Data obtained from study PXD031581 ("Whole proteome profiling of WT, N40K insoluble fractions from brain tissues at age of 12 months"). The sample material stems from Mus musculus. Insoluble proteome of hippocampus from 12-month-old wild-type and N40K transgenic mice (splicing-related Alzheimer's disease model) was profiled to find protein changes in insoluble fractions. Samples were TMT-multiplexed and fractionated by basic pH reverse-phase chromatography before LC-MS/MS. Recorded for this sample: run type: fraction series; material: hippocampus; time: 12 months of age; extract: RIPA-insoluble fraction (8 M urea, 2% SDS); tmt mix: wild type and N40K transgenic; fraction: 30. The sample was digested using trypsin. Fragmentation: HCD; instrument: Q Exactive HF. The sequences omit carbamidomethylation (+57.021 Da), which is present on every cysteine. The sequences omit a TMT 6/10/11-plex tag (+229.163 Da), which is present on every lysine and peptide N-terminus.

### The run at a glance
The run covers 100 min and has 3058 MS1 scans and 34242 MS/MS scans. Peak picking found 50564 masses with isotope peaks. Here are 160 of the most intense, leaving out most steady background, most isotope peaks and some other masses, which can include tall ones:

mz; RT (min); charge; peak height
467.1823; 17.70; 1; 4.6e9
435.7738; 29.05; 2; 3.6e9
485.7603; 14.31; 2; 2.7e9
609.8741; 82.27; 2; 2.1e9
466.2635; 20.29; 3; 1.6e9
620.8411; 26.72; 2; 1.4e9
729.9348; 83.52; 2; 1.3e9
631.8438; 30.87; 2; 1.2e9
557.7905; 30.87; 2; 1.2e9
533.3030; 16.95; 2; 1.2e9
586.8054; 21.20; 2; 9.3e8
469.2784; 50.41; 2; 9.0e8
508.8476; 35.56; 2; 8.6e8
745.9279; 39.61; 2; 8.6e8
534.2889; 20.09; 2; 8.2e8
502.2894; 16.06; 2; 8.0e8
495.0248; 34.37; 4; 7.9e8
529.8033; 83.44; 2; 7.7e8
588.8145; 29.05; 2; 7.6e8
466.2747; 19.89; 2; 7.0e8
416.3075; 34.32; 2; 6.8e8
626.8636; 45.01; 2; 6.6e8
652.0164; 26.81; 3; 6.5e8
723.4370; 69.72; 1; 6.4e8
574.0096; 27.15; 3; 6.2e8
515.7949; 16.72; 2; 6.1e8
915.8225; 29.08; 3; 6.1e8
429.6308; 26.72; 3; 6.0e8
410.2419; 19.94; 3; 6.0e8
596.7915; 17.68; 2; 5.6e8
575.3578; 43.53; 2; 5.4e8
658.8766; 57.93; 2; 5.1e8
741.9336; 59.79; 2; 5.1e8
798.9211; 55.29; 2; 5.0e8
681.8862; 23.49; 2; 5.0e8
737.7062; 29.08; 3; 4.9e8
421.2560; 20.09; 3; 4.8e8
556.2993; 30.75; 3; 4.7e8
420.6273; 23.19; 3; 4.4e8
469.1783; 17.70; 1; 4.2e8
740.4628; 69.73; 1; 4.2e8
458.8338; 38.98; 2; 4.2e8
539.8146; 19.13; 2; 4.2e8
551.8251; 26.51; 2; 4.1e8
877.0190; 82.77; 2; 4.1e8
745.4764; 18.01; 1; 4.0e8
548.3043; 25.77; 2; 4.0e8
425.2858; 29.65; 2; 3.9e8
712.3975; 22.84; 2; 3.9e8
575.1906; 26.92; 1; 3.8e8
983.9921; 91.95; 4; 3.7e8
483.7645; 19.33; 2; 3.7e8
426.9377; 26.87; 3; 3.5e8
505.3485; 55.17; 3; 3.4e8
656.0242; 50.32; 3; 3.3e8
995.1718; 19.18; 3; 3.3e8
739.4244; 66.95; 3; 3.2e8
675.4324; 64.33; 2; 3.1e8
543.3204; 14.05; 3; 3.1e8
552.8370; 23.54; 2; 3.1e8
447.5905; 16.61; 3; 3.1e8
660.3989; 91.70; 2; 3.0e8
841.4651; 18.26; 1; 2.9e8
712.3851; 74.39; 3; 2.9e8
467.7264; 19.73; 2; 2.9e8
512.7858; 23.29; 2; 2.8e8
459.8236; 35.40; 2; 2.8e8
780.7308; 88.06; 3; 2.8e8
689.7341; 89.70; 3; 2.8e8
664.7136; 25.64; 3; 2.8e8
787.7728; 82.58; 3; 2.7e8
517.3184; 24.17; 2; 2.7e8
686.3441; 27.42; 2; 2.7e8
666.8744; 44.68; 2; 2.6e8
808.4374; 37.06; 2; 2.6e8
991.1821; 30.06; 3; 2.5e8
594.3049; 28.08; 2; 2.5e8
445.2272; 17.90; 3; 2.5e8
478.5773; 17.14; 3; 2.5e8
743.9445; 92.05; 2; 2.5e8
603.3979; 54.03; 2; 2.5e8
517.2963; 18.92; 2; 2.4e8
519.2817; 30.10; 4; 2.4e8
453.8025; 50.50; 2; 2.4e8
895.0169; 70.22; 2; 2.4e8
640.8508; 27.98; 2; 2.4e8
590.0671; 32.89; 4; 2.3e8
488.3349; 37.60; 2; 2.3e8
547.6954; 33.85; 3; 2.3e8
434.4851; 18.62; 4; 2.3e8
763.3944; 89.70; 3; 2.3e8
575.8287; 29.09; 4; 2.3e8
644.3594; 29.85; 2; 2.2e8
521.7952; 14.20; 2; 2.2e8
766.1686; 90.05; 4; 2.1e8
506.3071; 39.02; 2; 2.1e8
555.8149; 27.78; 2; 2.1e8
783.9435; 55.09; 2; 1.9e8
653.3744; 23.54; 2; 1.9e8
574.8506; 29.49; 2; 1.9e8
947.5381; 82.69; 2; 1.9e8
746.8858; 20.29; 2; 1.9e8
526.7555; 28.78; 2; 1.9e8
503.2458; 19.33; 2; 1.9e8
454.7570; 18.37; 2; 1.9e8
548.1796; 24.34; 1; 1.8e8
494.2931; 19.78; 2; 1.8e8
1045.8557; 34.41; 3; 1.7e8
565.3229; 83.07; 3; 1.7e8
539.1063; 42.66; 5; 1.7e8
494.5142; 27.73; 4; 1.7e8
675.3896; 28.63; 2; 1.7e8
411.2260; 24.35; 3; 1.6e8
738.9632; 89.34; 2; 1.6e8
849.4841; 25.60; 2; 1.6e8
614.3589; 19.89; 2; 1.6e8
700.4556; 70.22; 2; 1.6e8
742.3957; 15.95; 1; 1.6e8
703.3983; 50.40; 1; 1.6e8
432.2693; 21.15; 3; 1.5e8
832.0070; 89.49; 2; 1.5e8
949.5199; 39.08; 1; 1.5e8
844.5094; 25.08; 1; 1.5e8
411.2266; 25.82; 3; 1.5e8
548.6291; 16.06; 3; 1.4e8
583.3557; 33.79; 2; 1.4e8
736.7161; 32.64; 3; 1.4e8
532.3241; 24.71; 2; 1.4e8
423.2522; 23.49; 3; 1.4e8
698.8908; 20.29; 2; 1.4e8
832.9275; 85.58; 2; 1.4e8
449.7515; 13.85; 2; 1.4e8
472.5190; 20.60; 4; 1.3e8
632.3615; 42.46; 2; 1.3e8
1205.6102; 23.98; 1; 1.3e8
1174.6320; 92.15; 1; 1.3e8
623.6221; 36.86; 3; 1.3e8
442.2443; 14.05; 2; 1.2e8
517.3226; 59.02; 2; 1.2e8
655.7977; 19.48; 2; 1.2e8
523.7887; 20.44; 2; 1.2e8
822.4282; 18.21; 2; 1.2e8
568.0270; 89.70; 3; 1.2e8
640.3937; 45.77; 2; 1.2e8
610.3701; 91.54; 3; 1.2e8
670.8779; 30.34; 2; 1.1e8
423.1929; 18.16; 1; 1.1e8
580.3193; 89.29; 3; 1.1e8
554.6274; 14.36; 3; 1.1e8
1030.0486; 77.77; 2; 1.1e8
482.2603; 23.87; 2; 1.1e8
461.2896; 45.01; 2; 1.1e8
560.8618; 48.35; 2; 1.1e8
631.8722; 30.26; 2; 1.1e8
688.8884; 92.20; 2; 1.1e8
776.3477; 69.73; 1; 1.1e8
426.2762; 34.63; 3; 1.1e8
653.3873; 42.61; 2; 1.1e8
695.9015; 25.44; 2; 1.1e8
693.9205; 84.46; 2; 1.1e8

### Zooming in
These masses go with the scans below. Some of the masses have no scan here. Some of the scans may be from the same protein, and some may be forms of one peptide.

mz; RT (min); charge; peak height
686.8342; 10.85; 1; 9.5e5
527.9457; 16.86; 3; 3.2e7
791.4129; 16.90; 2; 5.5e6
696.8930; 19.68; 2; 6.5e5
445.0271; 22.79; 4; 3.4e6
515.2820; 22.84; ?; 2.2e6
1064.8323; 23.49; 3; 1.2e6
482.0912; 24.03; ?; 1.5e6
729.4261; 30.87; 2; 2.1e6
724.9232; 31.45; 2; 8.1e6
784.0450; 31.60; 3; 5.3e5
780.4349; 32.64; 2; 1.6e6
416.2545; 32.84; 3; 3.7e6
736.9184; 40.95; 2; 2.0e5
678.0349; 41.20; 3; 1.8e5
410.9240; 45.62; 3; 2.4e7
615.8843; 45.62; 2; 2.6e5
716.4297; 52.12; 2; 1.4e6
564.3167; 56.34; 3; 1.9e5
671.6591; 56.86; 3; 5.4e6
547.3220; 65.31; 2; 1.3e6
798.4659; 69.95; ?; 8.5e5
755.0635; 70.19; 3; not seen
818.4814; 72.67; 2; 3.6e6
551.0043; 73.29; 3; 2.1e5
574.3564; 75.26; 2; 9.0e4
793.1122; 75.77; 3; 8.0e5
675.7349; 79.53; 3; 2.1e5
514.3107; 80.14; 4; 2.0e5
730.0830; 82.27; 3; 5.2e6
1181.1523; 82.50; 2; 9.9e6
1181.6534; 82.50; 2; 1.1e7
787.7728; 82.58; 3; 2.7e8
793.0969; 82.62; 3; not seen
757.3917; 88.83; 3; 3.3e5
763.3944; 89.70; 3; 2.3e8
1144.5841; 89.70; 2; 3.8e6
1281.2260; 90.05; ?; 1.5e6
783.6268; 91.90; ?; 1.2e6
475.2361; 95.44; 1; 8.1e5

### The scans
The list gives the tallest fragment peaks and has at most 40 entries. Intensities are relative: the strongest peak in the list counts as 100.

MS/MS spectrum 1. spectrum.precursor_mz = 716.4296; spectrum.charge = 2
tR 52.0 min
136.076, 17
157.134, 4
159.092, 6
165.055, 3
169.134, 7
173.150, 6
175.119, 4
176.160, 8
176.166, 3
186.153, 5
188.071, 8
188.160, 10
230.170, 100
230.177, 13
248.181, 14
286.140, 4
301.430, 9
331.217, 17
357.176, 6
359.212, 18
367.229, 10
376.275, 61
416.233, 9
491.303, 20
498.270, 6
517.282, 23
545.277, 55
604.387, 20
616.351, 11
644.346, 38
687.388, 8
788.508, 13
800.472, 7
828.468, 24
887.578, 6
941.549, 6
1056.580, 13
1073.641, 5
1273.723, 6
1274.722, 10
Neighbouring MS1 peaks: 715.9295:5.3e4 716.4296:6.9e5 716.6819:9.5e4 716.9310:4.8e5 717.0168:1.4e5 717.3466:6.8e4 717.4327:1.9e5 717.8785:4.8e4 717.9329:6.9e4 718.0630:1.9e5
Annotation:
- y1+, 376.275
- y2+, 491.303
- y3+, 604.387
- y5+, 788.508
- y6+, 887.578
- y8+, 1073.641
- b1+, 359.212
- b2+, 416.233
- b3+, 545.277
- b4+, 644.346
- b6+, 828.468
- b7+, 941.549
- b8+, 1056.580
- a1+, 331.217
- a3+, 517.282
- a4+, 616.351
- a6+, 800.472
- int GEV, 286.140
- int GEVA, 357.176
- intact tag, 230.170
First choice: EGEVAIIDK, very high

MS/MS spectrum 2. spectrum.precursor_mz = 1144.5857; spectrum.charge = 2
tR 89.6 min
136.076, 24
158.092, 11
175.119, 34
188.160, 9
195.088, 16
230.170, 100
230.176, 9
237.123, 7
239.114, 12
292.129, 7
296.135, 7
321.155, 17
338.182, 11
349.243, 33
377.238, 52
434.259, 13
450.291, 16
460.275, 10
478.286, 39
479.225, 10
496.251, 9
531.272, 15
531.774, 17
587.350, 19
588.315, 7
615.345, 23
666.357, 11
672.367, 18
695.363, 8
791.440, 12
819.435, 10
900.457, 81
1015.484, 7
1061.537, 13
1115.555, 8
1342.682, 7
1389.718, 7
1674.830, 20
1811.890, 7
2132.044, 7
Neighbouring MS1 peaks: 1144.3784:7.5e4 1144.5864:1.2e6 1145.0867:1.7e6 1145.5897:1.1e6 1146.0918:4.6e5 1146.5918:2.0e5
Annotation:
- y1+, 175.119
- y2+, 338.182
- y4+, 496.251
- y6+, 666.357
- y8+, 900.457
- y9+, 1015.484
- b1+, 377.238
- b2+, 478.286
- b3+, 615.345
- b4+, 672.367
- b5+, 819.435
- b7+, 1061.537
- y1-NH3+, 158.092
- y2-NH3+, 321.155
- y4-NH3+, 479.225
- b2-H2O+, 460.275
- a1+, 349.243
- a2+, 450.291
- a3+, 587.350
- a5+, 791.440
- int HG, 195.088
- int TH, 239.114
- int AYG, 292.129
- int THG, 296.135
- immonium Y, 136.076
- intact tag, 230.170
First choice: FTHGFQNIVDAYGIGTYR, very high

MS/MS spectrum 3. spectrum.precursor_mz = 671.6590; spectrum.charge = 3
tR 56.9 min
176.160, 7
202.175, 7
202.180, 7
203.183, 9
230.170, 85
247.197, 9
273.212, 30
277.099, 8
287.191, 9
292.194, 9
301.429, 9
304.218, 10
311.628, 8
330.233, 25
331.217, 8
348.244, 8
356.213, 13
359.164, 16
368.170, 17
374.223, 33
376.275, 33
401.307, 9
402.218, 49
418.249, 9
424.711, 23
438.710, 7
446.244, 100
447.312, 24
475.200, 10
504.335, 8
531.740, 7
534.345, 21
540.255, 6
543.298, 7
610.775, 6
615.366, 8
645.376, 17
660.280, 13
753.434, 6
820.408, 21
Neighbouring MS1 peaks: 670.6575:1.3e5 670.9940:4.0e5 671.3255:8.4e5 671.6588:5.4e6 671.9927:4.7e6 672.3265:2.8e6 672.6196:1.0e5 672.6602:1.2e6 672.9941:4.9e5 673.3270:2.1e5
Annotation: none
First choice: no peptide assigned

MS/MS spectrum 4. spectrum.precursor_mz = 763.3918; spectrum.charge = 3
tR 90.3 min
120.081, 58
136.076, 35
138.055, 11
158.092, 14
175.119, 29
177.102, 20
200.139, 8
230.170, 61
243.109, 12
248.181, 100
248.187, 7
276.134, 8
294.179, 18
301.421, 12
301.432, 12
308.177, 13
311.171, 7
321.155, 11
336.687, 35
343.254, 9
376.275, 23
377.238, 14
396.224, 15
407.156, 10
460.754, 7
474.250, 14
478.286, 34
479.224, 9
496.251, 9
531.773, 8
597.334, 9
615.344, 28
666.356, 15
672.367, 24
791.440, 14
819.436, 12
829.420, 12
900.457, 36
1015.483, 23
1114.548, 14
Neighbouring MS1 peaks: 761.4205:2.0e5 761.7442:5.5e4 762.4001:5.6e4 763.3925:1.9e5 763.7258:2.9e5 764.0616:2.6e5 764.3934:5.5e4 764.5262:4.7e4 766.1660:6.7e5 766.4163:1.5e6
Same neutral mass as scan 2, in a different charge state. Recurring here: scan 2's b3+, b4+, b5+, y1+, y4+, y6+, y8+ and y9+.
Annotation:
- y1+, 175.119
- y4+, 496.251
- y6+, 666.356
- y7+, 829.420
- y8+, 900.457
- y9+, 1015.483
- y10+, 1114.548
- b1+, 377.238
- b2+, 478.286
- b3+, 615.344
- b3++, 308.177
- b4+, 672.367
- b4++, 336.687
- b5+, 819.436
- b6++, 474.250
- y1-NH3+, 158.092
- y2-NH3+, 321.155
- y4-NH3+, 479.224
- b3-H2O+, 597.334
- a5+, 791.440
- int QN, 243.109
- int FQ, 276.134
- int DAYG, 407.156
- immonium F, 120.081
- immonium Y, 136.076
- intact tag, 230.170
First choice: FTHGFQNIVDAYGIGTYR, very high

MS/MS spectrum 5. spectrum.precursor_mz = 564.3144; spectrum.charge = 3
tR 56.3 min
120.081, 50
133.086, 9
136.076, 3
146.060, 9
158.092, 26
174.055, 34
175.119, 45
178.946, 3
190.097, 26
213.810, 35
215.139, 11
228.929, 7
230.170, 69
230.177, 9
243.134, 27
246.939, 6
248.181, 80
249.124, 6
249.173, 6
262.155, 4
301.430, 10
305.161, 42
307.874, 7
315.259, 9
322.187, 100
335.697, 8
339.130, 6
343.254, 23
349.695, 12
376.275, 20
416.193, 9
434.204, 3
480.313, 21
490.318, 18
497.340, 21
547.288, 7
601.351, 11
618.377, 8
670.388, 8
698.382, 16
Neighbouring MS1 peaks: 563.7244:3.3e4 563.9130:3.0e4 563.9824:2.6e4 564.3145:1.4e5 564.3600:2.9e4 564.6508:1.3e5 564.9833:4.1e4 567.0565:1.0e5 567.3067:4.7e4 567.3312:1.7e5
Annotation:
- y1+, 376.275
- y2+, 490.318
- y3+, 618.377
- b1+, 343.254
- b2+, 480.313
- b3+, 698.382
- b3++, 349.695
- y3-NH3+, 601.351
- a1+, 315.259
- a3+, 670.388
- immonium F, 120.081
- intact tag, 230.170
First choice: LHW[Dioxidation]VEFQNK, high

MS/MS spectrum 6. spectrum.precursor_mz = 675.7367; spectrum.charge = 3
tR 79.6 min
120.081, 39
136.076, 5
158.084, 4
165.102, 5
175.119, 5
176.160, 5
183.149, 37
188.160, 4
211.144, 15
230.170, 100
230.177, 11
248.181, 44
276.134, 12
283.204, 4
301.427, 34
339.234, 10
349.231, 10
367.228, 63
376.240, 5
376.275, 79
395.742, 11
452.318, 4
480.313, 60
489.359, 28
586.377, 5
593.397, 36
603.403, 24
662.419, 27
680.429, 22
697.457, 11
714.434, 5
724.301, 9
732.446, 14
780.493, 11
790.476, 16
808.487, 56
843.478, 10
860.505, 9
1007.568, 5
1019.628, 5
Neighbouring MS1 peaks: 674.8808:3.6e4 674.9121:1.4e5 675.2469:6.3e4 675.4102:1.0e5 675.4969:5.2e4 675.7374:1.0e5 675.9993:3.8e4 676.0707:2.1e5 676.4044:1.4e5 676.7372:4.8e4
Annotation:
- y1+, 376.275
- y2+, 489.359
- y3+, 603.403
- y4+, 732.446
- y5+, 860.505
- y6+, 1007.568
- b1+, 367.228
- b2+, 480.313
- b3+, 593.397
- b4+, 680.429
- b5+, 808.487
- y3-NH3+, 586.377
- y4-H2O+, 714.434
- y5-NH3+, 843.478
- b4-H2O+, 662.419
- b5-H2O+, 790.476
- b5-H2O++, 395.742
- a1+, 339.234
- a2+, 452.318
- a5+, 780.493
- int PL-CO, 183.149
- int PL, 211.144
- int FQ, 276.134
- immonium F, 120.081
- intact tag, 230.170
First choice: HLLSQPLFQENLK, very high

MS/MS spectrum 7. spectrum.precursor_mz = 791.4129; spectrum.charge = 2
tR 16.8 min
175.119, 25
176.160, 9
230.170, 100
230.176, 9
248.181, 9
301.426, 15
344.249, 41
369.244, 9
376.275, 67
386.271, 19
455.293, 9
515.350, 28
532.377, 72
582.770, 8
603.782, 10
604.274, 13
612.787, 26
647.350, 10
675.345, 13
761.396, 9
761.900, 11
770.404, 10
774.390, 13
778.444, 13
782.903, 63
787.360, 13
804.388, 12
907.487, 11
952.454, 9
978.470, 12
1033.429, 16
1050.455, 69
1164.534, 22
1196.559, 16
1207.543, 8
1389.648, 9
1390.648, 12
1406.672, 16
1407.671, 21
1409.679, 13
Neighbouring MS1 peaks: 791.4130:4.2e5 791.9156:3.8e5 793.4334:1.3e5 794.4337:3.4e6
Annotation:
- y1+, 376.275
- y2+, 532.377
- y4+, 778.444
- y5+, 907.487
- y7+, 1196.559
- b1+, 386.271
- b3+, 675.345
- b4+, 804.388
- b6+, 1050.455
- b7++, 603.782
- y2-NH3+, 515.350
- b4-NH3+, 787.360
- b6-NH3+, 1033.429
- a3+, 647.350
- precursor-NH3++, 782.903
- intact tag, 230.170
First choice: RCEEMDRK, high

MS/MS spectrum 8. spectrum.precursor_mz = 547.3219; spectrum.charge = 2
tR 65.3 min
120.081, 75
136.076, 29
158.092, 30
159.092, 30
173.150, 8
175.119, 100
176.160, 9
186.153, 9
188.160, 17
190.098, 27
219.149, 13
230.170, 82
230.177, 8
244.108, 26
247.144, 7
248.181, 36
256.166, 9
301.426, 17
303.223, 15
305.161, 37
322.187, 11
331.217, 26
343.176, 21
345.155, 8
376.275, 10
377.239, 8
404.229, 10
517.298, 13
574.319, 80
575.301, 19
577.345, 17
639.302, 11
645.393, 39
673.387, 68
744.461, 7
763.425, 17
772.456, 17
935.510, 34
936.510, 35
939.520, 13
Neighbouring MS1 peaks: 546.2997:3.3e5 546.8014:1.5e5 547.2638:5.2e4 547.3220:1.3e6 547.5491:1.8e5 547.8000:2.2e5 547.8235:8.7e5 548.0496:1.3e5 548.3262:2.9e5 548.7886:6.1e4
Annotation:
- y1+, 175.119
- y2+, 322.187
- y5+, 577.345
- y6+, 763.425
- b1+, 331.217
- b2+, 517.298
- b3+, 574.319
- b4+, 673.387
- b5+, 772.456
- y1-NH3+, 158.092
- y2-NH3+, 305.161
- y3-NH3+, 404.229
- a1+, 303.223
- a4+, 645.393
- a5+, 744.461
- int VF-CO, 219.149
- int WG, 244.108
- int VF, 247.144
- int GVV, 256.166
- int WGV, 343.176
- immonium F, 120.081
- immonium W, 159.092
- intact tag, 230.170
First choice: TWGVVFR, very high

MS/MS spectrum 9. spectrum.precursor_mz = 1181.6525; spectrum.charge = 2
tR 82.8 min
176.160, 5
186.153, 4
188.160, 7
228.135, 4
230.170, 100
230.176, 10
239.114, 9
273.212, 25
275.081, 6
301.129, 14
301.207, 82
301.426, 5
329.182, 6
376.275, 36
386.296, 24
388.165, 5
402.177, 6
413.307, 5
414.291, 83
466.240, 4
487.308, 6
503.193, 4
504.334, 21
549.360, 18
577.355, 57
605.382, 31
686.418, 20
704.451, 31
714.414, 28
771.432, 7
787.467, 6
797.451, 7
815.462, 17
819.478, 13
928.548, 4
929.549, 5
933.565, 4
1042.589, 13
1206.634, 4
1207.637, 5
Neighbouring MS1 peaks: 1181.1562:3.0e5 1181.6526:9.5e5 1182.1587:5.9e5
Annotation:
- y1+, 376.275
- y2+, 504.334
- y3+, 605.382
- y4+, 704.451
- y5+, 819.478
- y8+, 1206.634
- b1+, 301.207
- b2+, 414.291
- b3+, 577.355
- b4+, 714.414
- b5+, 815.462
- b6+, 928.548
- b7+, 1042.589
- y2-NH3+, 487.308
- b5-H2O+, 797.451
- a1+, 273.212
- a2+, 386.296
- a3+, 549.360
- a4+, 686.418
- a5+, 787.467
- int LN, 228.135
- int HT, 239.114
- int CN, 275.081
- int YH, 301.129
- int TLN, 329.182
- int NLC, 388.165
- int YHT, 402.177
- int HTLN, 466.240
- int CNID, 503.193
- intact tag, 230.170
- b6+ isotope, 929.549
- y8+ isotope, 1207.637
First choice: AIYHTLNLCNIDVTQK as its M+1 isotope, high

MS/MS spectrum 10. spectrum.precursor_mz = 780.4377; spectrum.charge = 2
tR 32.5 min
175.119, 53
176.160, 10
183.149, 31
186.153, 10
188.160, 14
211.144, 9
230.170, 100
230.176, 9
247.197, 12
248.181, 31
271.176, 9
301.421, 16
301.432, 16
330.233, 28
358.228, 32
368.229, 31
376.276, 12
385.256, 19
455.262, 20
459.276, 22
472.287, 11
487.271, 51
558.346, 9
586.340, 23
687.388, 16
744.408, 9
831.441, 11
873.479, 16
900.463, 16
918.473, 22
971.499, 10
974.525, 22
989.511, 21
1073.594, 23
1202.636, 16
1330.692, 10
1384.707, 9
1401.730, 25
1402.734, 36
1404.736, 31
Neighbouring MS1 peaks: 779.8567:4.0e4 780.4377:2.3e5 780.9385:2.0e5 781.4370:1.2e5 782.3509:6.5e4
Annotation:
- y1+, 175.119
- y3+, 385.256
- y4+, 472.287
- y9+, 873.479
- y10+, 974.525
- y11+, 1073.594
- y12+, 1202.636
- b1+, 358.228
- b2+, 487.271
- b3+, 586.340
- b4+, 687.388
- b5+, 744.408
- b6+, 831.441
- b7+, 918.473
- b8+, 989.511
- y2-NH3+, 271.176
- y3-NH3+, 368.229
- y4-NH3+, 455.262
- b7-H2O+, 900.463
- b8-H2O+, 971.499
- a1+, 330.233
- a2+, 459.276
- a3+, 558.346
- int PI-CO, 183.149
- int PI, 211.144
- intact tag, 230.170
First choice: QEVTGSSAVSPIR, very high

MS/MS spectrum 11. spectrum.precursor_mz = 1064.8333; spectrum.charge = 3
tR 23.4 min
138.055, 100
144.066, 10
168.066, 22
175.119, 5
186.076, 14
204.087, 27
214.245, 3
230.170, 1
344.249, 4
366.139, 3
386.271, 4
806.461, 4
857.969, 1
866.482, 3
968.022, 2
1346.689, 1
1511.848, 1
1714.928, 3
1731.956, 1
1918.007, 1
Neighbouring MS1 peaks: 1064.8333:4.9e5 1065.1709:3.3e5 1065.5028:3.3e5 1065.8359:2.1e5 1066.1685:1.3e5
Annotation: none
First choice: no confident match

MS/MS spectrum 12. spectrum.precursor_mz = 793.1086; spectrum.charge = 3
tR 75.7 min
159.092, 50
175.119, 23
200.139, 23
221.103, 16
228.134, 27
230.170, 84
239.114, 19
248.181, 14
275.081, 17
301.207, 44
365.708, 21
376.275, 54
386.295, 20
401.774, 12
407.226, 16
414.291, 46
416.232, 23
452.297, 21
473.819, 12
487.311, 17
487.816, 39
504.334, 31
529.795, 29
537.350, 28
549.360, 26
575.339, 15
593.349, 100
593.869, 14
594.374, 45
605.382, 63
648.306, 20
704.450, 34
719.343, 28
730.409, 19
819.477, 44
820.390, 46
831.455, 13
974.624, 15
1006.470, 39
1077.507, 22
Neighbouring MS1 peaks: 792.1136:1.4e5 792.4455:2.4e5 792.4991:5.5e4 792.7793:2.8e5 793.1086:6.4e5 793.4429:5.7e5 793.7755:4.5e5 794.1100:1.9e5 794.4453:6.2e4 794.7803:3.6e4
Annotation: none
First choice: no reliable match

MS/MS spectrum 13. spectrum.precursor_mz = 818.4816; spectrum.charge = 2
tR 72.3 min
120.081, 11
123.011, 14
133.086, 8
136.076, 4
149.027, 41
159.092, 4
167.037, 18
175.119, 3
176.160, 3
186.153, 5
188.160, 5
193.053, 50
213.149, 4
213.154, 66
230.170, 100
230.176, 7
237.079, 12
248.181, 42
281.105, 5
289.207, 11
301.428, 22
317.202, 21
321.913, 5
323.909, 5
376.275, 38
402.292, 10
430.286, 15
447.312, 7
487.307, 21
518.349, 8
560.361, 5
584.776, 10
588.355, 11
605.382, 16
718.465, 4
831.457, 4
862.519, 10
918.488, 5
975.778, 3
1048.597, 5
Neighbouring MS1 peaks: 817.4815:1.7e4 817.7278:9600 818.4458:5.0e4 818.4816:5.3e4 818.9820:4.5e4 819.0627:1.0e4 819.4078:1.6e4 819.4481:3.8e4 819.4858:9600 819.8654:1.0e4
Annotation:
- y1+, 376.275
- y2+, 447.312
- y3+, 518.349
- y4+, 605.382
- y5+, 718.465
- y7+, 862.519
- y8+, 1048.597
- b1+, 317.202
- b2+, 430.286
- b3+, 487.307
- b4+, 588.355
- b6+, 831.457
- b7+, 918.488
- a1+, 289.207
- a2+, 402.292
- a4+, 560.361
- immonium W, 159.092
- intact tag, 230.170
First choice: SLGTWGSLSAAK, very high

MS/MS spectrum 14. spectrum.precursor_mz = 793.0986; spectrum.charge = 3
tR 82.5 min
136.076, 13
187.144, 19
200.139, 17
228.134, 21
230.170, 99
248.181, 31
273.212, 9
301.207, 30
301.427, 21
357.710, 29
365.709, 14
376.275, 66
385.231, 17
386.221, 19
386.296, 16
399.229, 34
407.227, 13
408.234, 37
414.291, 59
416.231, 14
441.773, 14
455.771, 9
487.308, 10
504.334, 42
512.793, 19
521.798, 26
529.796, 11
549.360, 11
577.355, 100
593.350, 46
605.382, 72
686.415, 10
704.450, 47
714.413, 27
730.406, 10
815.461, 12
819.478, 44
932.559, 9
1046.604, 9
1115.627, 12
Annotation: none
First choice: unknown

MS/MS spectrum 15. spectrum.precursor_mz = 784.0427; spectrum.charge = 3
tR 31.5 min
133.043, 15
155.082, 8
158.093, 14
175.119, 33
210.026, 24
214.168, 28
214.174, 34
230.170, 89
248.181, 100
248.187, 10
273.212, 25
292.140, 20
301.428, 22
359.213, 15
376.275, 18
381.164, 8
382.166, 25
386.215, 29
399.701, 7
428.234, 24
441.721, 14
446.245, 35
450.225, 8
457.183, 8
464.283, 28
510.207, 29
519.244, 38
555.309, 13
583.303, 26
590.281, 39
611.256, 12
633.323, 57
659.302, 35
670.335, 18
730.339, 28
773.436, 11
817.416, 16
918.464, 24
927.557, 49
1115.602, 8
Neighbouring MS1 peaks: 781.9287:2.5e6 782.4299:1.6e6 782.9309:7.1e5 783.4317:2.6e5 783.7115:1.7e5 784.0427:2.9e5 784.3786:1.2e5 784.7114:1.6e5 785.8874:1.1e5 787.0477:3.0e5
Annotation:
- y1+, 175.119
- y7+, 817.416
- y8+, 918.464
- b2+, 446.245
- b3+, 583.303
- b4+, 670.335
- b5++, 399.701
- b6++, 450.225
- y1-NH3+, 158.093
- b2-H2O+, 428.234
- a3+, 555.309
- immonium C(cam), 133.043
- intact tag, 230.170
First choice: SEHSQTMCQLTSQNEALR as its M+1 isotope, high

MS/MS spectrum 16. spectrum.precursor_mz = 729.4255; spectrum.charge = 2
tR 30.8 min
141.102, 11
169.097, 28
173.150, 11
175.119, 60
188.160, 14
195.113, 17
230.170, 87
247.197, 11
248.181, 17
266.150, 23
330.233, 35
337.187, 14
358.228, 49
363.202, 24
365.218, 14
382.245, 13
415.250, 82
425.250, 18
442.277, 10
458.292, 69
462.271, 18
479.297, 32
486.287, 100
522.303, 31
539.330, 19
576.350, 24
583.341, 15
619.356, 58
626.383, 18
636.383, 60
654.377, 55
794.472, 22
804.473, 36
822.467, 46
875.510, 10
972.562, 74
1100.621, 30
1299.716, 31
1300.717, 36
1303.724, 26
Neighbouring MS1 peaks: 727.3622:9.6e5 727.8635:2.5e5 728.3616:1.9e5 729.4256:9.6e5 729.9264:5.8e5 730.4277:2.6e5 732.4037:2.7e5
Annotation:
- y1+, 175.119
- y4+, 442.277
- y5+, 539.330
- y6+, 636.383
- y8+, 804.473
- y9+, 875.510
- y10+, 972.562
- y11++, 522.303
- y12+, 1100.621
- b1+, 358.228
- b2+, 415.250
- b3+, 486.287
- b4+, 583.341
- b5+, 654.377
- b7+, 822.467
- y4-NH3+, 425.250
- y6-NH3+, 619.356
- a1+, 330.233
- a3+, 458.292
- a5+, 626.383
- a7+, 794.472
- int AP-CO, 141.102
- int AP, 169.097
- int PP, 195.113
- int PAP, 266.150
- int APAP, 337.187
- int PAPP, 363.202
- int PPAV, 365.218
- int PPPAV, 462.271
- intact tag, 230.170
First choice: QGAPAPAPPPAVR, very high

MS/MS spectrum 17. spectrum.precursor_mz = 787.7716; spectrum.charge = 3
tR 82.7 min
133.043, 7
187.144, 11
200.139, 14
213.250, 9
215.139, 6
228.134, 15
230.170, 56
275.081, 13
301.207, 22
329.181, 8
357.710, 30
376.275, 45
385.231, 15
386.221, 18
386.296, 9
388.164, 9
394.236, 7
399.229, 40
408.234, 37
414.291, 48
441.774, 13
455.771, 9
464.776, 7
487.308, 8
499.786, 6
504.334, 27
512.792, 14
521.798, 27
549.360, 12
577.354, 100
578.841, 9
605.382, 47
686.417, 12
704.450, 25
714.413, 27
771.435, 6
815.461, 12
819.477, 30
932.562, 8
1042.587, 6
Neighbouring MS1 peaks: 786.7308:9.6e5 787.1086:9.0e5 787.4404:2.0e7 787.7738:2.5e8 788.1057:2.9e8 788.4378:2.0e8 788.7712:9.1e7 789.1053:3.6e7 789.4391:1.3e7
Annotation:
- y1+, 376.275
- y2+, 504.334
- y3+, 605.382
- y4+, 704.450
- y5+, 819.477
- y6+, 932.562
- b1+, 301.207
- b2+, 414.291
- b3+, 577.354
- b4+, 714.413
- b4++, 357.710
- b5+, 815.461
- b5++, 408.234
- b6++, 464.776
- b7+, 1042.587
- b7++, 521.798
- y2-NH3+, 487.308
- b5-H2O++, 399.229
- b6-H2O++, 455.771
- b7-H2O++, 512.792
- a2+, 386.296
- a3+, 549.360
- a4+, 686.417
- int TL-CO, 187.144
- int LN-CO, 200.139
- int TL, 215.139
- int LN, 228.134
- int CN, 275.081
- int TLN, 329.181
- int NLC, 388.164
- immonium C(cam), 133.043
- intact tag, 230.170
First choice: AIYHTLNLCNIDVTQK, very high

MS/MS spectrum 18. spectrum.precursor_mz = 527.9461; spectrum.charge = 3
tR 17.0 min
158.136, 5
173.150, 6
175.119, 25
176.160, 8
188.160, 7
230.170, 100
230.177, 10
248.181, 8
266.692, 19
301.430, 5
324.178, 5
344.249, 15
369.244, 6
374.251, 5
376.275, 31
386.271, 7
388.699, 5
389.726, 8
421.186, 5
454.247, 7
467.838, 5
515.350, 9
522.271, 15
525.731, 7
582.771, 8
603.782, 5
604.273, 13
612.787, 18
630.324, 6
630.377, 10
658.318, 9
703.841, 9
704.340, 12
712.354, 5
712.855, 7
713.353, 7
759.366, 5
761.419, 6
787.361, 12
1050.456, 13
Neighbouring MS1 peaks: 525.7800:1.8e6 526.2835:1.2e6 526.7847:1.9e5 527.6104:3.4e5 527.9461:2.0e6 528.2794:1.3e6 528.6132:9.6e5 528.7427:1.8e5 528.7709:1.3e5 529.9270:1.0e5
Same neutral mass as scan 7, in a different charge state and at about the same time. The peaks in common include that scan's b1+, b6+, b7++ and y1+.
Annotation:
- y1+, 376.275
- y2++, 266.692
- y4++, 389.726
- y5++, 454.247
- b1+, 386.271
- b6+, 1050.456
- b6++, 525.731
- b7++, 603.782
- y2-NH3+, 515.350
- y3-NH3+, 630.377
- y4-NH3+, 761.419
- b3-NH3+, 658.318
- b4-NH3+, 787.361
- precursor-NH3+++, 522.271
- intact tag, 230.170
First choice: RCEEMDRK, very high

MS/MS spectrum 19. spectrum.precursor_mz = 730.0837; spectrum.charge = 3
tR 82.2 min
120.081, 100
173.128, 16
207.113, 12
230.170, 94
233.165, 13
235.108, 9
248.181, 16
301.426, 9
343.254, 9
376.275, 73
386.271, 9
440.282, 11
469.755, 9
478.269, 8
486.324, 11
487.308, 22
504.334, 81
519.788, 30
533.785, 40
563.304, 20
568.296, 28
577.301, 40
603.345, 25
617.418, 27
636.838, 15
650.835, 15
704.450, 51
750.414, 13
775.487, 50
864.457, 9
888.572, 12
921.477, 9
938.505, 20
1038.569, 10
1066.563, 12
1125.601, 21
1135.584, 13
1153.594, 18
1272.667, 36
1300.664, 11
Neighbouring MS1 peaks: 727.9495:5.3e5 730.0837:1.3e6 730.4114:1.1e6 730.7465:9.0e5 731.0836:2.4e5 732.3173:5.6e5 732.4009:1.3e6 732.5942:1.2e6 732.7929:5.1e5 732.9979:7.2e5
Annotation:
- y1+, 376.275
- y2+, 504.334
- y3+, 617.418
- y4+, 704.450
- y5+, 775.487
- y6+, 888.572
- b1+, 386.271
- b6+, 938.505
- b6++, 469.755
- b7+, 1066.563
- b7++, 533.785
- b8+, 1153.594
- b8++, 577.301
- b9+, 1300.664
- b9++, 650.835
- y2-H2O+, 486.324
- y2-NH3+, 487.308
- b2-NH3+, 440.282
- b3-NH3+, 603.345
- b4-NH3+, 750.414
- b5-NH3+, 864.457
- b6-NH3+, 921.477
- b8-H2O+, 1135.584
- b8-H2O++, 568.296
- a7+, 1038.569
- a8+, 1125.601
- a9+, 1272.667
- int AY-CO, 207.113
- int AY, 235.108
- immonium F, 120.081
- intact tag, 230.170
First choice: RAYFNGQSFIASIQK, very high

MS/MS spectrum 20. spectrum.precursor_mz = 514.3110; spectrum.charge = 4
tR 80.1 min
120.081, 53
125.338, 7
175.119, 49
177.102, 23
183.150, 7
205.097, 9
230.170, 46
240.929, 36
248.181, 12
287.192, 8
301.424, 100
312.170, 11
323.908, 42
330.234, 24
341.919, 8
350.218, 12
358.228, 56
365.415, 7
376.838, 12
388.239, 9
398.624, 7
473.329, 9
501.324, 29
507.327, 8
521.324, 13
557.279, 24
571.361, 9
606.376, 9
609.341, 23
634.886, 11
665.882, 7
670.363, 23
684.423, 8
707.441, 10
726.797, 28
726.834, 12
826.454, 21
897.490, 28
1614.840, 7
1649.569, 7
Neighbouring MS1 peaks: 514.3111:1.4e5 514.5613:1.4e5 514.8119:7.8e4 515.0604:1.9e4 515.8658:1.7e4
Annotation:
- y1+, 175.119
- y11++, 609.341
- y12++, 665.882
- b1+, 287.192
- b2+, 358.228
- b8++, 521.324
- b10++, 606.376
- b11++, 634.886
- b12++, 684.423
- y4-NH3+, 557.279
- y5-NH3+, 670.363
- y7-NH3+, 826.454
- y8-NH3+, 897.490
- b5-NH3+, 707.441
- a2+, 330.234
- int GF-CO, 177.102
- int GF, 205.097
- immonium F, 120.081
- intact tag, 230.170
First choice: GAPLRLGFVAGVINRER, very high

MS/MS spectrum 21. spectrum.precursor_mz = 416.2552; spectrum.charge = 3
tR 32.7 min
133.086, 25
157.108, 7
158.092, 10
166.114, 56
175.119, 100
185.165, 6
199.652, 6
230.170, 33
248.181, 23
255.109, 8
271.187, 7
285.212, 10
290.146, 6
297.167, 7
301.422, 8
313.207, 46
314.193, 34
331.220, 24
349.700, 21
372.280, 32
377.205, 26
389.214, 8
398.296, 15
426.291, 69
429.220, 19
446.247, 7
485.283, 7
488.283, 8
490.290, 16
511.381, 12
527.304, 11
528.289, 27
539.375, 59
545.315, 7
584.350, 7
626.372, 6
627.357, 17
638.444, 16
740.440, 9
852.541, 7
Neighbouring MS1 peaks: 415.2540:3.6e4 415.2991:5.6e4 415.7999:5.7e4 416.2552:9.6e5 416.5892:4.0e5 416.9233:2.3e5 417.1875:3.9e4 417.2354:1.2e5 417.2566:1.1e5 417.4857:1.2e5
Annotation:
- y1+, 175.119
- y2+, 331.220
- y2++, 166.114
- y3+, 446.247
- y4+, 545.315
- b1+, 377.205
- b2+, 490.290
- y1-H2O+, 157.108
- y1-NH3+, 158.092
- y2-H2O+, 313.207
- y2-NH3+, 314.193
- y3-NH3+, 429.220
- y4-H2O+, 527.304
- y4-NH3+, 528.289
- y5-H2O+, 626.372
- y5-NH3+, 627.357
- y6-NH3+, 740.440
- y7-H2O+, 852.541
- b2-CH4SO+, 426.291
- b3-CH4SO+, 539.375
- b4-CH4SO+, 638.444
- intact tag, 230.170
First choice: M[Oxidation]ILVVDRR, very high

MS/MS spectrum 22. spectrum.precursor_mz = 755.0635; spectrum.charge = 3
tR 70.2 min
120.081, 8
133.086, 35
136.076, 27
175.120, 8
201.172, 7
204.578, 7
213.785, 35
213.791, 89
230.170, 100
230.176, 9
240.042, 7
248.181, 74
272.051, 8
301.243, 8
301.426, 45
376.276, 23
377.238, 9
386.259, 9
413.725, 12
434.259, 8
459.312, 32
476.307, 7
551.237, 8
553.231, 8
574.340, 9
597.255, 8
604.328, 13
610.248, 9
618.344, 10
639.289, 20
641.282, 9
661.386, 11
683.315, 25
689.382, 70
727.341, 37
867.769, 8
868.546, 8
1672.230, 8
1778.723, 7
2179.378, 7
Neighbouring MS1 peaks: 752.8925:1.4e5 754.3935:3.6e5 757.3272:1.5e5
Annotation:
- y1+, 376.276
- b1+, 377.238
- b4+, 618.344
- b5+, 689.382
- b6++, 413.725
- y2-CH4SO+, 459.312
- y3-CH4SO+, 574.340
- a5+, 661.386
- immonium F, 120.081
- immonium Y, 136.076
- intact tag, 230.170
First choice: FSPGAHYLLTGSYDM[Oxidation]K as its M+2 isotope, moderate

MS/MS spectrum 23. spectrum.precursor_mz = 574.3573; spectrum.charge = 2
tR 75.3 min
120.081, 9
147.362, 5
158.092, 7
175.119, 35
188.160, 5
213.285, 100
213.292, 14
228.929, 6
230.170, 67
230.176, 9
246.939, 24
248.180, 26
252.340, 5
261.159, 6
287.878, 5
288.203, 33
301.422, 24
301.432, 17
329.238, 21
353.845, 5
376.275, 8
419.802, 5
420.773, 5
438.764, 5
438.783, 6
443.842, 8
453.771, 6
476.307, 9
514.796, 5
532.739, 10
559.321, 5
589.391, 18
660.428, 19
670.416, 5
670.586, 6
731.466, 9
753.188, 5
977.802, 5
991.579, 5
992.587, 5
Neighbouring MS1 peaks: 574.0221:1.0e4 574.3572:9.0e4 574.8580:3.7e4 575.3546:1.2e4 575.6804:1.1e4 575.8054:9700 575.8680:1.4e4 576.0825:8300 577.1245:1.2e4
Annotation:
- y1+, 175.119
- y2+, 288.203
- y5+, 559.321
- b1+, 329.238
- b2+, 476.307
- b3+, 589.391
- b4+, 660.428
- b5+, 731.466
- y1-NH3+, 158.092
- immonium F, 120.081
- intact tag, 230.170
First choice: VFLAAELR, very high

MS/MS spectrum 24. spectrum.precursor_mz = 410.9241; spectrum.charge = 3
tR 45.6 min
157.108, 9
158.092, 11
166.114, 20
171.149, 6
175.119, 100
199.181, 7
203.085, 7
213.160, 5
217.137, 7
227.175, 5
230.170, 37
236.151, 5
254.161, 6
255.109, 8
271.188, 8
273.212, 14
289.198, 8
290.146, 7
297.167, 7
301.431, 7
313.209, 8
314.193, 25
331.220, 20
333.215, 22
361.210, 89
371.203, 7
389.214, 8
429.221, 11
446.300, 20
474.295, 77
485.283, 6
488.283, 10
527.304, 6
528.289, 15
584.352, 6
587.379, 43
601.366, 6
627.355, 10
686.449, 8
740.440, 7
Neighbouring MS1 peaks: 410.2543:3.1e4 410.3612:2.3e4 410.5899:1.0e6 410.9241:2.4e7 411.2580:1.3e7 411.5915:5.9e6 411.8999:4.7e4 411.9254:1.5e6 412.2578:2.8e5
Relative to scan 21, this peptide measures about 15.99 Da lighter. Recurring here: scan 21's y1+, y2+ and y2++. Shifted by that mass: scan 21's b1+ to 361.210, b2+ to 474.295.
Annotation:
- y1+, 175.119
- y2+, 331.220
- y2++, 166.114
- b1+, 361.210
- b2+, 474.295
- b3+, 587.379
- b4+, 686.449
- y1-H2O+, 157.108
- y1-NH3+, 158.092
- y2-H2O+, 313.209
- y2-NH3+, 314.193
- y3-NH3+, 429.221
- y4-H2O+, 527.304
- y4-NH3+, 528.289
- y5-NH3+, 627.355
- y6-NH3+, 740.440
- a1+, 333.215
- a2+, 446.300
- int IL-CO, 199.181
- int LV, 213.160
- int IL, 227.175
- int VDR, 371.203
- intact tag, 230.170
First choice: MILVVDRR, very high

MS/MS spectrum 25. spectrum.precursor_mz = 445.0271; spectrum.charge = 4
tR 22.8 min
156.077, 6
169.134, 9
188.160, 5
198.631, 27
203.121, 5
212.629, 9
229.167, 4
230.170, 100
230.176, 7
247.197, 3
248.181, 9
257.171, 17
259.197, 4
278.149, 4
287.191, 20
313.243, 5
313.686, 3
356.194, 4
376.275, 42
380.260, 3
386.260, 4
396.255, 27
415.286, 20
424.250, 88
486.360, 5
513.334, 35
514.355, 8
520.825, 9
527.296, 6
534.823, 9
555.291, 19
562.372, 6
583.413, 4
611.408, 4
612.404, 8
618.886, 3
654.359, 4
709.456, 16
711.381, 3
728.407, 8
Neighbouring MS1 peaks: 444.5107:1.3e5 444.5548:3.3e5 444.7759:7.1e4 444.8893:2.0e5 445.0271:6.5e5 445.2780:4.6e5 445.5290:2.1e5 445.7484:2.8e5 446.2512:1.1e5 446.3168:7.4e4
Annotation:
- y1+, 376.275
- y2+, 513.334
- y2++, 257.171
- y3+, 612.404
- y4+, 709.456
- y6++, 562.372
- b1+, 287.191
- b2+, 424.250
- b2++, 212.629
- b3+, 555.291
- b3++, 278.149
- b4+, 654.359
- b5+, 711.381
- b5++, 356.194
- b6++, 534.823
- a1+, 259.197
- a2+, 396.255
- a3+, 527.296
- int GK, 415.286
- int VGK, 514.355
- int VGKP, 611.408
- intact tag, 230.170
First choice: GHMVGKPVHK, very high

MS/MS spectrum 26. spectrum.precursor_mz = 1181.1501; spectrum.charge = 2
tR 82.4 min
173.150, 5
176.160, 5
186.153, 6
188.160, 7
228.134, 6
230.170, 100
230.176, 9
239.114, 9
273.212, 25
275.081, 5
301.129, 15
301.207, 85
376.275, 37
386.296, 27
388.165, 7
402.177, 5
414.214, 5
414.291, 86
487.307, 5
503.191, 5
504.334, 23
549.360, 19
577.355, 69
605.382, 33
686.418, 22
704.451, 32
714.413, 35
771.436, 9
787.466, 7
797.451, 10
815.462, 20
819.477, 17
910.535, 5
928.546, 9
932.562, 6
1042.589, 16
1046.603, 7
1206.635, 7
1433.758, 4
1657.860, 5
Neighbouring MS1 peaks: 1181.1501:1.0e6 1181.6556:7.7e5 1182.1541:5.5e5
Same neutral mass as scan 17, at another charge and at about the same time. Shared peaks include that scan's b5+, b7+, y1+, y2+, y3+, y4+, y5+ and y6+.
Annotation:
- y1+, 376.275
- y2+, 504.334
- y3+, 605.382
- y4+, 704.451
- y5+, 819.477
- y6+, 932.562
- y7+, 1046.603
- y8+, 1206.635
- y10+, 1433.758
- b1+, 301.207
- b2+, 414.291
- b3+, 577.355
- b4+, 714.413
- b5+, 815.462
- b6+, 928.546
- b7+, 1042.589
- b12+, 1657.860
- y2-NH3+, 487.307
- b5-H2O+, 797.451
- b6-H2O+, 910.535
- a1+, 273.212
- a2+, 386.296
- a3+, 549.360
- a4+, 686.418
- a5+, 787.466
- int LN, 228.134
- int HT, 239.114
- int CN, 275.081
- int YH, 301.129
- int NLC, 388.165
- int YHT, 402.177
- int IYH, 414.214
- int CNID, 503.191
- intact tag, 230.170
First choice: AIYHTLNLCNIDVTQK, very high

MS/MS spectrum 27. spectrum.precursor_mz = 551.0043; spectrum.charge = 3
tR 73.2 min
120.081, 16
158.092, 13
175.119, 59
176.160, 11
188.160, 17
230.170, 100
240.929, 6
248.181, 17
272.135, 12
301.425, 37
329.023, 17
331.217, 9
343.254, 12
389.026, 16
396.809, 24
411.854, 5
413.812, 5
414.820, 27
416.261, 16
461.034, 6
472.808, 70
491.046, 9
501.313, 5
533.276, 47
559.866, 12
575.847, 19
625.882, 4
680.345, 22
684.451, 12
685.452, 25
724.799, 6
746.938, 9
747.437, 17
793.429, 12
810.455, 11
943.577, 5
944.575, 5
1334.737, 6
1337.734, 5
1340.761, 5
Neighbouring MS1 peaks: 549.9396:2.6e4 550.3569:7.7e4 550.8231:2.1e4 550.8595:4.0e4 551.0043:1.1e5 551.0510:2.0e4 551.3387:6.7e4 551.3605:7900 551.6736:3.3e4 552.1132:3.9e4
Annotation:
- y1+, 175.119
- y4+, 501.313
- y7++, 559.866
- b1+, 331.217
- b3+, 533.276
- b4+, 680.345
- b5+, 793.429
- b6++, 575.847
- y1-NH3+, 158.092
- y2-NH3+, 272.135
- immonium F, 120.081
- intact tag, 230.170
First choice: TSDFLKVLNR, very high

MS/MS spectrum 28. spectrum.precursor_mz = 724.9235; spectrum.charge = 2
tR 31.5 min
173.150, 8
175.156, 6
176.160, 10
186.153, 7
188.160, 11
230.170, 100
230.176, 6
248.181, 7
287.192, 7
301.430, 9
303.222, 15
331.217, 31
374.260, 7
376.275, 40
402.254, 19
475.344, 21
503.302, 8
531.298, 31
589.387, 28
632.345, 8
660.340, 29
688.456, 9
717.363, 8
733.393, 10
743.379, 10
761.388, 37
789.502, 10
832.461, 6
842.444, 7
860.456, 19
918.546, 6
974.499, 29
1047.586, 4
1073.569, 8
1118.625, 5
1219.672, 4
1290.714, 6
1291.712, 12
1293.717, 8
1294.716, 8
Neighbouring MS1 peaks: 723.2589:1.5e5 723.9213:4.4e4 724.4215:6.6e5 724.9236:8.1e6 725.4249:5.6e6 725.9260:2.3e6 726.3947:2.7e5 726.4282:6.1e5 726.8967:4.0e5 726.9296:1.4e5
Annotation:
- y1+, 376.275
- y2+, 475.344
- y3+, 589.387
- y4+, 688.456
- y5+, 789.502
- y6+, 918.546
- y7+, 1047.586
- y8+, 1118.625
- b1+, 331.217
- b2+, 402.254
- b3+, 531.298
- b4+, 660.340
- b5+, 761.388
- b6+, 860.456
- b7+, 974.499
- b8+, 1073.569
- b5-H2O+, 743.379
- b6-H2O+, 842.444
- a1+, 303.222
- a2+, 374.260
- a3+, 503.302
- a4+, 632.345
- a5+, 733.393
- a6+, 832.461
- intact tag, 230.170
First choice: TAEETVNVK, very high

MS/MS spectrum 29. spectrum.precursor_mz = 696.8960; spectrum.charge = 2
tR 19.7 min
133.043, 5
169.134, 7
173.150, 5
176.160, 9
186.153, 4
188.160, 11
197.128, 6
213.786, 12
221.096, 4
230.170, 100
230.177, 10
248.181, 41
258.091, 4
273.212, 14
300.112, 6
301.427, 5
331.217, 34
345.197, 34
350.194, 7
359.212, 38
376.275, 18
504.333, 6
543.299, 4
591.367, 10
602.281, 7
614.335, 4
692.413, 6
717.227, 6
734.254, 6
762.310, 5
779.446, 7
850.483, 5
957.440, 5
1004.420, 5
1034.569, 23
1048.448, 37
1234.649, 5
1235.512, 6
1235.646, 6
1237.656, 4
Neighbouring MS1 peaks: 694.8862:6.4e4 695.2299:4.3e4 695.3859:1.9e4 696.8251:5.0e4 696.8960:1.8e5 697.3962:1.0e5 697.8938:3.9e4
Annotation:
- y1+, 376.275
- y2+, 504.333
- y3+, 591.367
- y4+, 692.413
- y5+, 779.446
- y6+, 850.483
- y8+, 1034.569
- b1+, 359.212
- b3+, 543.299
- b4+, 614.335
- a1+, 331.217
- intact tag, 230.170
First choice: EPSASTSQK, high

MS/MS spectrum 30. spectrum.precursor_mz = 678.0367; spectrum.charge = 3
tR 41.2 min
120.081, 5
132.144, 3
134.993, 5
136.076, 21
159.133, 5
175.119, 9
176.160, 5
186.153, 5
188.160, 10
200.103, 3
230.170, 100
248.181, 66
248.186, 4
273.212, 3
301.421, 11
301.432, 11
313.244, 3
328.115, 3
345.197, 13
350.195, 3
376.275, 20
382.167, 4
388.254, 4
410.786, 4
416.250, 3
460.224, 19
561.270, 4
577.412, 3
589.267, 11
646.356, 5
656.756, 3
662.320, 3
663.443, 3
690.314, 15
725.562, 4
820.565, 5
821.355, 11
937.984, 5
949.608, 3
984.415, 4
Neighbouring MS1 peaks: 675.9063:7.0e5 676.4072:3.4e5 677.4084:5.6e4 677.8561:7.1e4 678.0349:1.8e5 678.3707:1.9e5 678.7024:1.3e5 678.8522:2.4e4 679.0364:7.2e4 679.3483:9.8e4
Annotation:
- y1+, 376.275
- y3+, 820.565
- y3++, 410.786
- y4+, 949.608
- b1+, 345.197
- b2+, 460.224
- b3+, 589.267
- b4+, 690.314
- b5+, 821.355
- b6+, 984.415
- a3+, 561.270
- a4+, 662.320
- immonium Y, 136.076
- intact tag, 230.170
First choice: DDETMYVESKK, very high

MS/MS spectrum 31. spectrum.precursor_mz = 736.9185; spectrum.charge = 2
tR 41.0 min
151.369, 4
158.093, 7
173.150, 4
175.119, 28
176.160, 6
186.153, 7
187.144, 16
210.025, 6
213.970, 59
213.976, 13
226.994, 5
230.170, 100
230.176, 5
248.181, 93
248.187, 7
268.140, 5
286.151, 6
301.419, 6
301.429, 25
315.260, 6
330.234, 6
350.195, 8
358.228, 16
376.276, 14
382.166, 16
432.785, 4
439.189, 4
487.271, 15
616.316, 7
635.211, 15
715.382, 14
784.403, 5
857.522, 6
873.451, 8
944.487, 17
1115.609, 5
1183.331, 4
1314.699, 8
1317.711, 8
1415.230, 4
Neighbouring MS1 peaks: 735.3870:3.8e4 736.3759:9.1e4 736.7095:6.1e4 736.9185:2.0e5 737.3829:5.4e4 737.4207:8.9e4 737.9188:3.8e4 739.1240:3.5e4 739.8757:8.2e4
Annotation:
- y1+, 175.119
- y8+, 857.522
- y10+, 1115.609
- b1+, 358.228
- b2+, 487.271
- b3+, 616.316
- b4+, 715.382
- b6+, 873.451
- b7+, 944.487
- y1-NH3+, 158.093
- y2-NH3+, 286.151
- b5-H2O+, 784.403
- a1+, 330.234
- intact tag, 230.170
First choice: QEEVSAAIIQR, very high

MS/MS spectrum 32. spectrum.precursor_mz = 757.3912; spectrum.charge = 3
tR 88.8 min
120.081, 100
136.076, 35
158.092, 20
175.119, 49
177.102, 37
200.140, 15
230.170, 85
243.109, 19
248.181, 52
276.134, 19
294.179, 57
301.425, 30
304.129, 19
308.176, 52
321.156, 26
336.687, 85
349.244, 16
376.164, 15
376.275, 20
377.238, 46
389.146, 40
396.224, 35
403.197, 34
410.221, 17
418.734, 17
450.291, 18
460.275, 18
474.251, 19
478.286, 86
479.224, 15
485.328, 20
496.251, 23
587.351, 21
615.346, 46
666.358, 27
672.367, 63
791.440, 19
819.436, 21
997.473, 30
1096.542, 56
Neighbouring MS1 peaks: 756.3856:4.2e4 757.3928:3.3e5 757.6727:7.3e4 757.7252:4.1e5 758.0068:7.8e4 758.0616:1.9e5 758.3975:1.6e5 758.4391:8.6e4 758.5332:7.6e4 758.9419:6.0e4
Against scan 4, the neutral mass is about 18.00 Da lighter. The peaks in common include that scan's b3++, b4+, b4++, b5+, b6++, y1+, y4+ and y6+. Shifted by that mass: that scan's y9+ to 997.473, y10+ to 1096.542.
Annotation:
- y1+, 175.119
- y4+, 496.251
- y6+, 666.358
- y9+, 997.473
- y10+, 1096.542
- b1+, 377.238
- b2+, 478.286
- b3+, 615.346
- b3++, 308.176
- b4+, 672.367
- b4++, 336.687
- b5+, 819.436
- b5++, 410.221
- b6++, 474.251
- y1-NH3+, 158.092
- y2-NH3+, 321.156
- y4-NH3+, 479.224
- b2-H2O+, 460.275
- a1+, 349.244
- a2+, 450.291
- a3+, 587.351
- a5+, 791.440
- int QN, 243.109
- int FQ, 276.134
- int D[Dehydrated]AYG, 389.146
- immonium F, 120.081
- immonium Y, 136.076
- intact tag, 230.170
First choice: FTHGFQNIVD[Dehydrated]AYGIGTYR, high

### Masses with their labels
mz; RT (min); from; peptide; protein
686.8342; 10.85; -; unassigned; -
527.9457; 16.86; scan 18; RCEEMDRK; Atp6v0a1
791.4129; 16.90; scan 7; RCEEMDRK; Atp6v0a1
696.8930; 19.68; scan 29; EPSASTSQK; Gprin1
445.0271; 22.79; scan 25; GHMVGKPVHK; Cnksr2
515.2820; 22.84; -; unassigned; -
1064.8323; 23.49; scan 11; unassigned; -
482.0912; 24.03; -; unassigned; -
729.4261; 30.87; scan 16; QGAPAPAPPPAVR; Gprin1
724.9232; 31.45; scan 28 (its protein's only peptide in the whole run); TAEETVNVK; Wdr47 (rests on one peptide)
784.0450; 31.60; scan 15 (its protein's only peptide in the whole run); SEHSQTMCQLTSQNEALR as its M+1 isotope; Gcc2 (rests on one peptide)
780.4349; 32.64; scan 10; QEVTGSSAVSPIR; Cnksr2
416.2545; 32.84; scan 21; M[Oxidation]ILVVDRR; Lama4
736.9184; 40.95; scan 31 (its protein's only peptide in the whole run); QEEVSAAIIQR; Scn3a (rests on one peptide)
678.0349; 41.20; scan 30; DDETMYVESKK; Arpc2
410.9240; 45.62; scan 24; MILVVDRR; Lama4
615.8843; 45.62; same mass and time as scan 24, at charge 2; MILVVDRR; Lama4
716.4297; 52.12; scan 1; EGEVAIIDK; Cnksr2
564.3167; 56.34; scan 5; LHW[Dioxidation]VEFQNK; Atp6v0a1 (or a close relative)
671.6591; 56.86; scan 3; unassigned; -
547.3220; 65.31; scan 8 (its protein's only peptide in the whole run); TWGVVFR; Tph2 (rests on one peptide)
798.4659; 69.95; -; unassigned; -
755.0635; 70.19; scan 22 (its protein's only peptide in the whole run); FSPGAHYLLTGSYDM[Oxidation]K as its M+2 isotope (uncertain); Wdr47, if the peptide is right (rests on one peptide)
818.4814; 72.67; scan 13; SLGTWGSLSAAK; Gprin1
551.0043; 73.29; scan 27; TSDFLKVLNR; Arpc2
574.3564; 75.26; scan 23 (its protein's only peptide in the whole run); VFLAAELR; Trnp1 (rests on one peptide)
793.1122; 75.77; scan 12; unassigned; -
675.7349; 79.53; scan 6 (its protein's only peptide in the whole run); HLLSQPLFQENLK; Ddx24 (rests on one peptide)
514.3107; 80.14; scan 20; GAPLRLGFVAGVINRER; Atp6v0a1
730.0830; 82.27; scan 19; RAYFNGQSFIASIQK; Lama4
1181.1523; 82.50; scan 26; AIYHTLNLCNIDVTQK; Atp6v0a1
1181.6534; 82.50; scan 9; AIYHTLNLCNIDVTQK as its M+1 isotope; Atp6v0a1
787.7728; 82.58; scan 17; AIYHTLNLCNIDVTQK; Atp6v0a1
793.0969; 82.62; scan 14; unassigned; -
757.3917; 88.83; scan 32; FTHGFQNIVD[Dehydrated]AYGIGTYR; Atp6v0a1
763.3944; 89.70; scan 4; FTHGFQNIVDAYGIGTYR; Atp6v0a1
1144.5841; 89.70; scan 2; FTHGFQNIVDAYGIGTYR; Atp6v0a1
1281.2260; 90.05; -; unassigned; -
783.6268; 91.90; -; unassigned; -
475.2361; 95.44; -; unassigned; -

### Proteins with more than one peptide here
- Scans 1, 10 and 25: 3 peptides of Connector enhancer of kinase suppressor of ras 2 (Cnksr2, Q80YA9). These scans cover residues 377-386, 747-759 and 964-972 of its 1032 residues.
- Scans 2, 4, 5, 7, 9, 17, 18, 20, 26 and 32: 5 peptides of V-type proton ATPase 116 kDa subunit a 1 (Atp6v0a1, Q9Z1G4). These scans cover residues 57-64, 170-186, 309-324, 377-394 and 807-815 of its 839 residues. 1 of the peptides could also come from a close relative.
- Scans 13, 16 and 29: 3 peptides of G protein-regulated inducer of neurite outgrowth 1 (Gprin1, Q3UNH4). These scans cover residues 440-451, 673-681 and 874-886 of its 932 residues.
- Scans 19, 21 and 24: 2 peptides of Laminin subunit alpha-4 (Lama4, P97927). These scans cover residues 1144-1151 and 1231-1245 of its 1816 residues.
- Scans 27 and 30: 2 peptides of Actin-related protein 2/3 complex subunit 2 (Arpc2, Q9CVB6). These scans cover residues 148-158 and 270-279 of its 300 residues.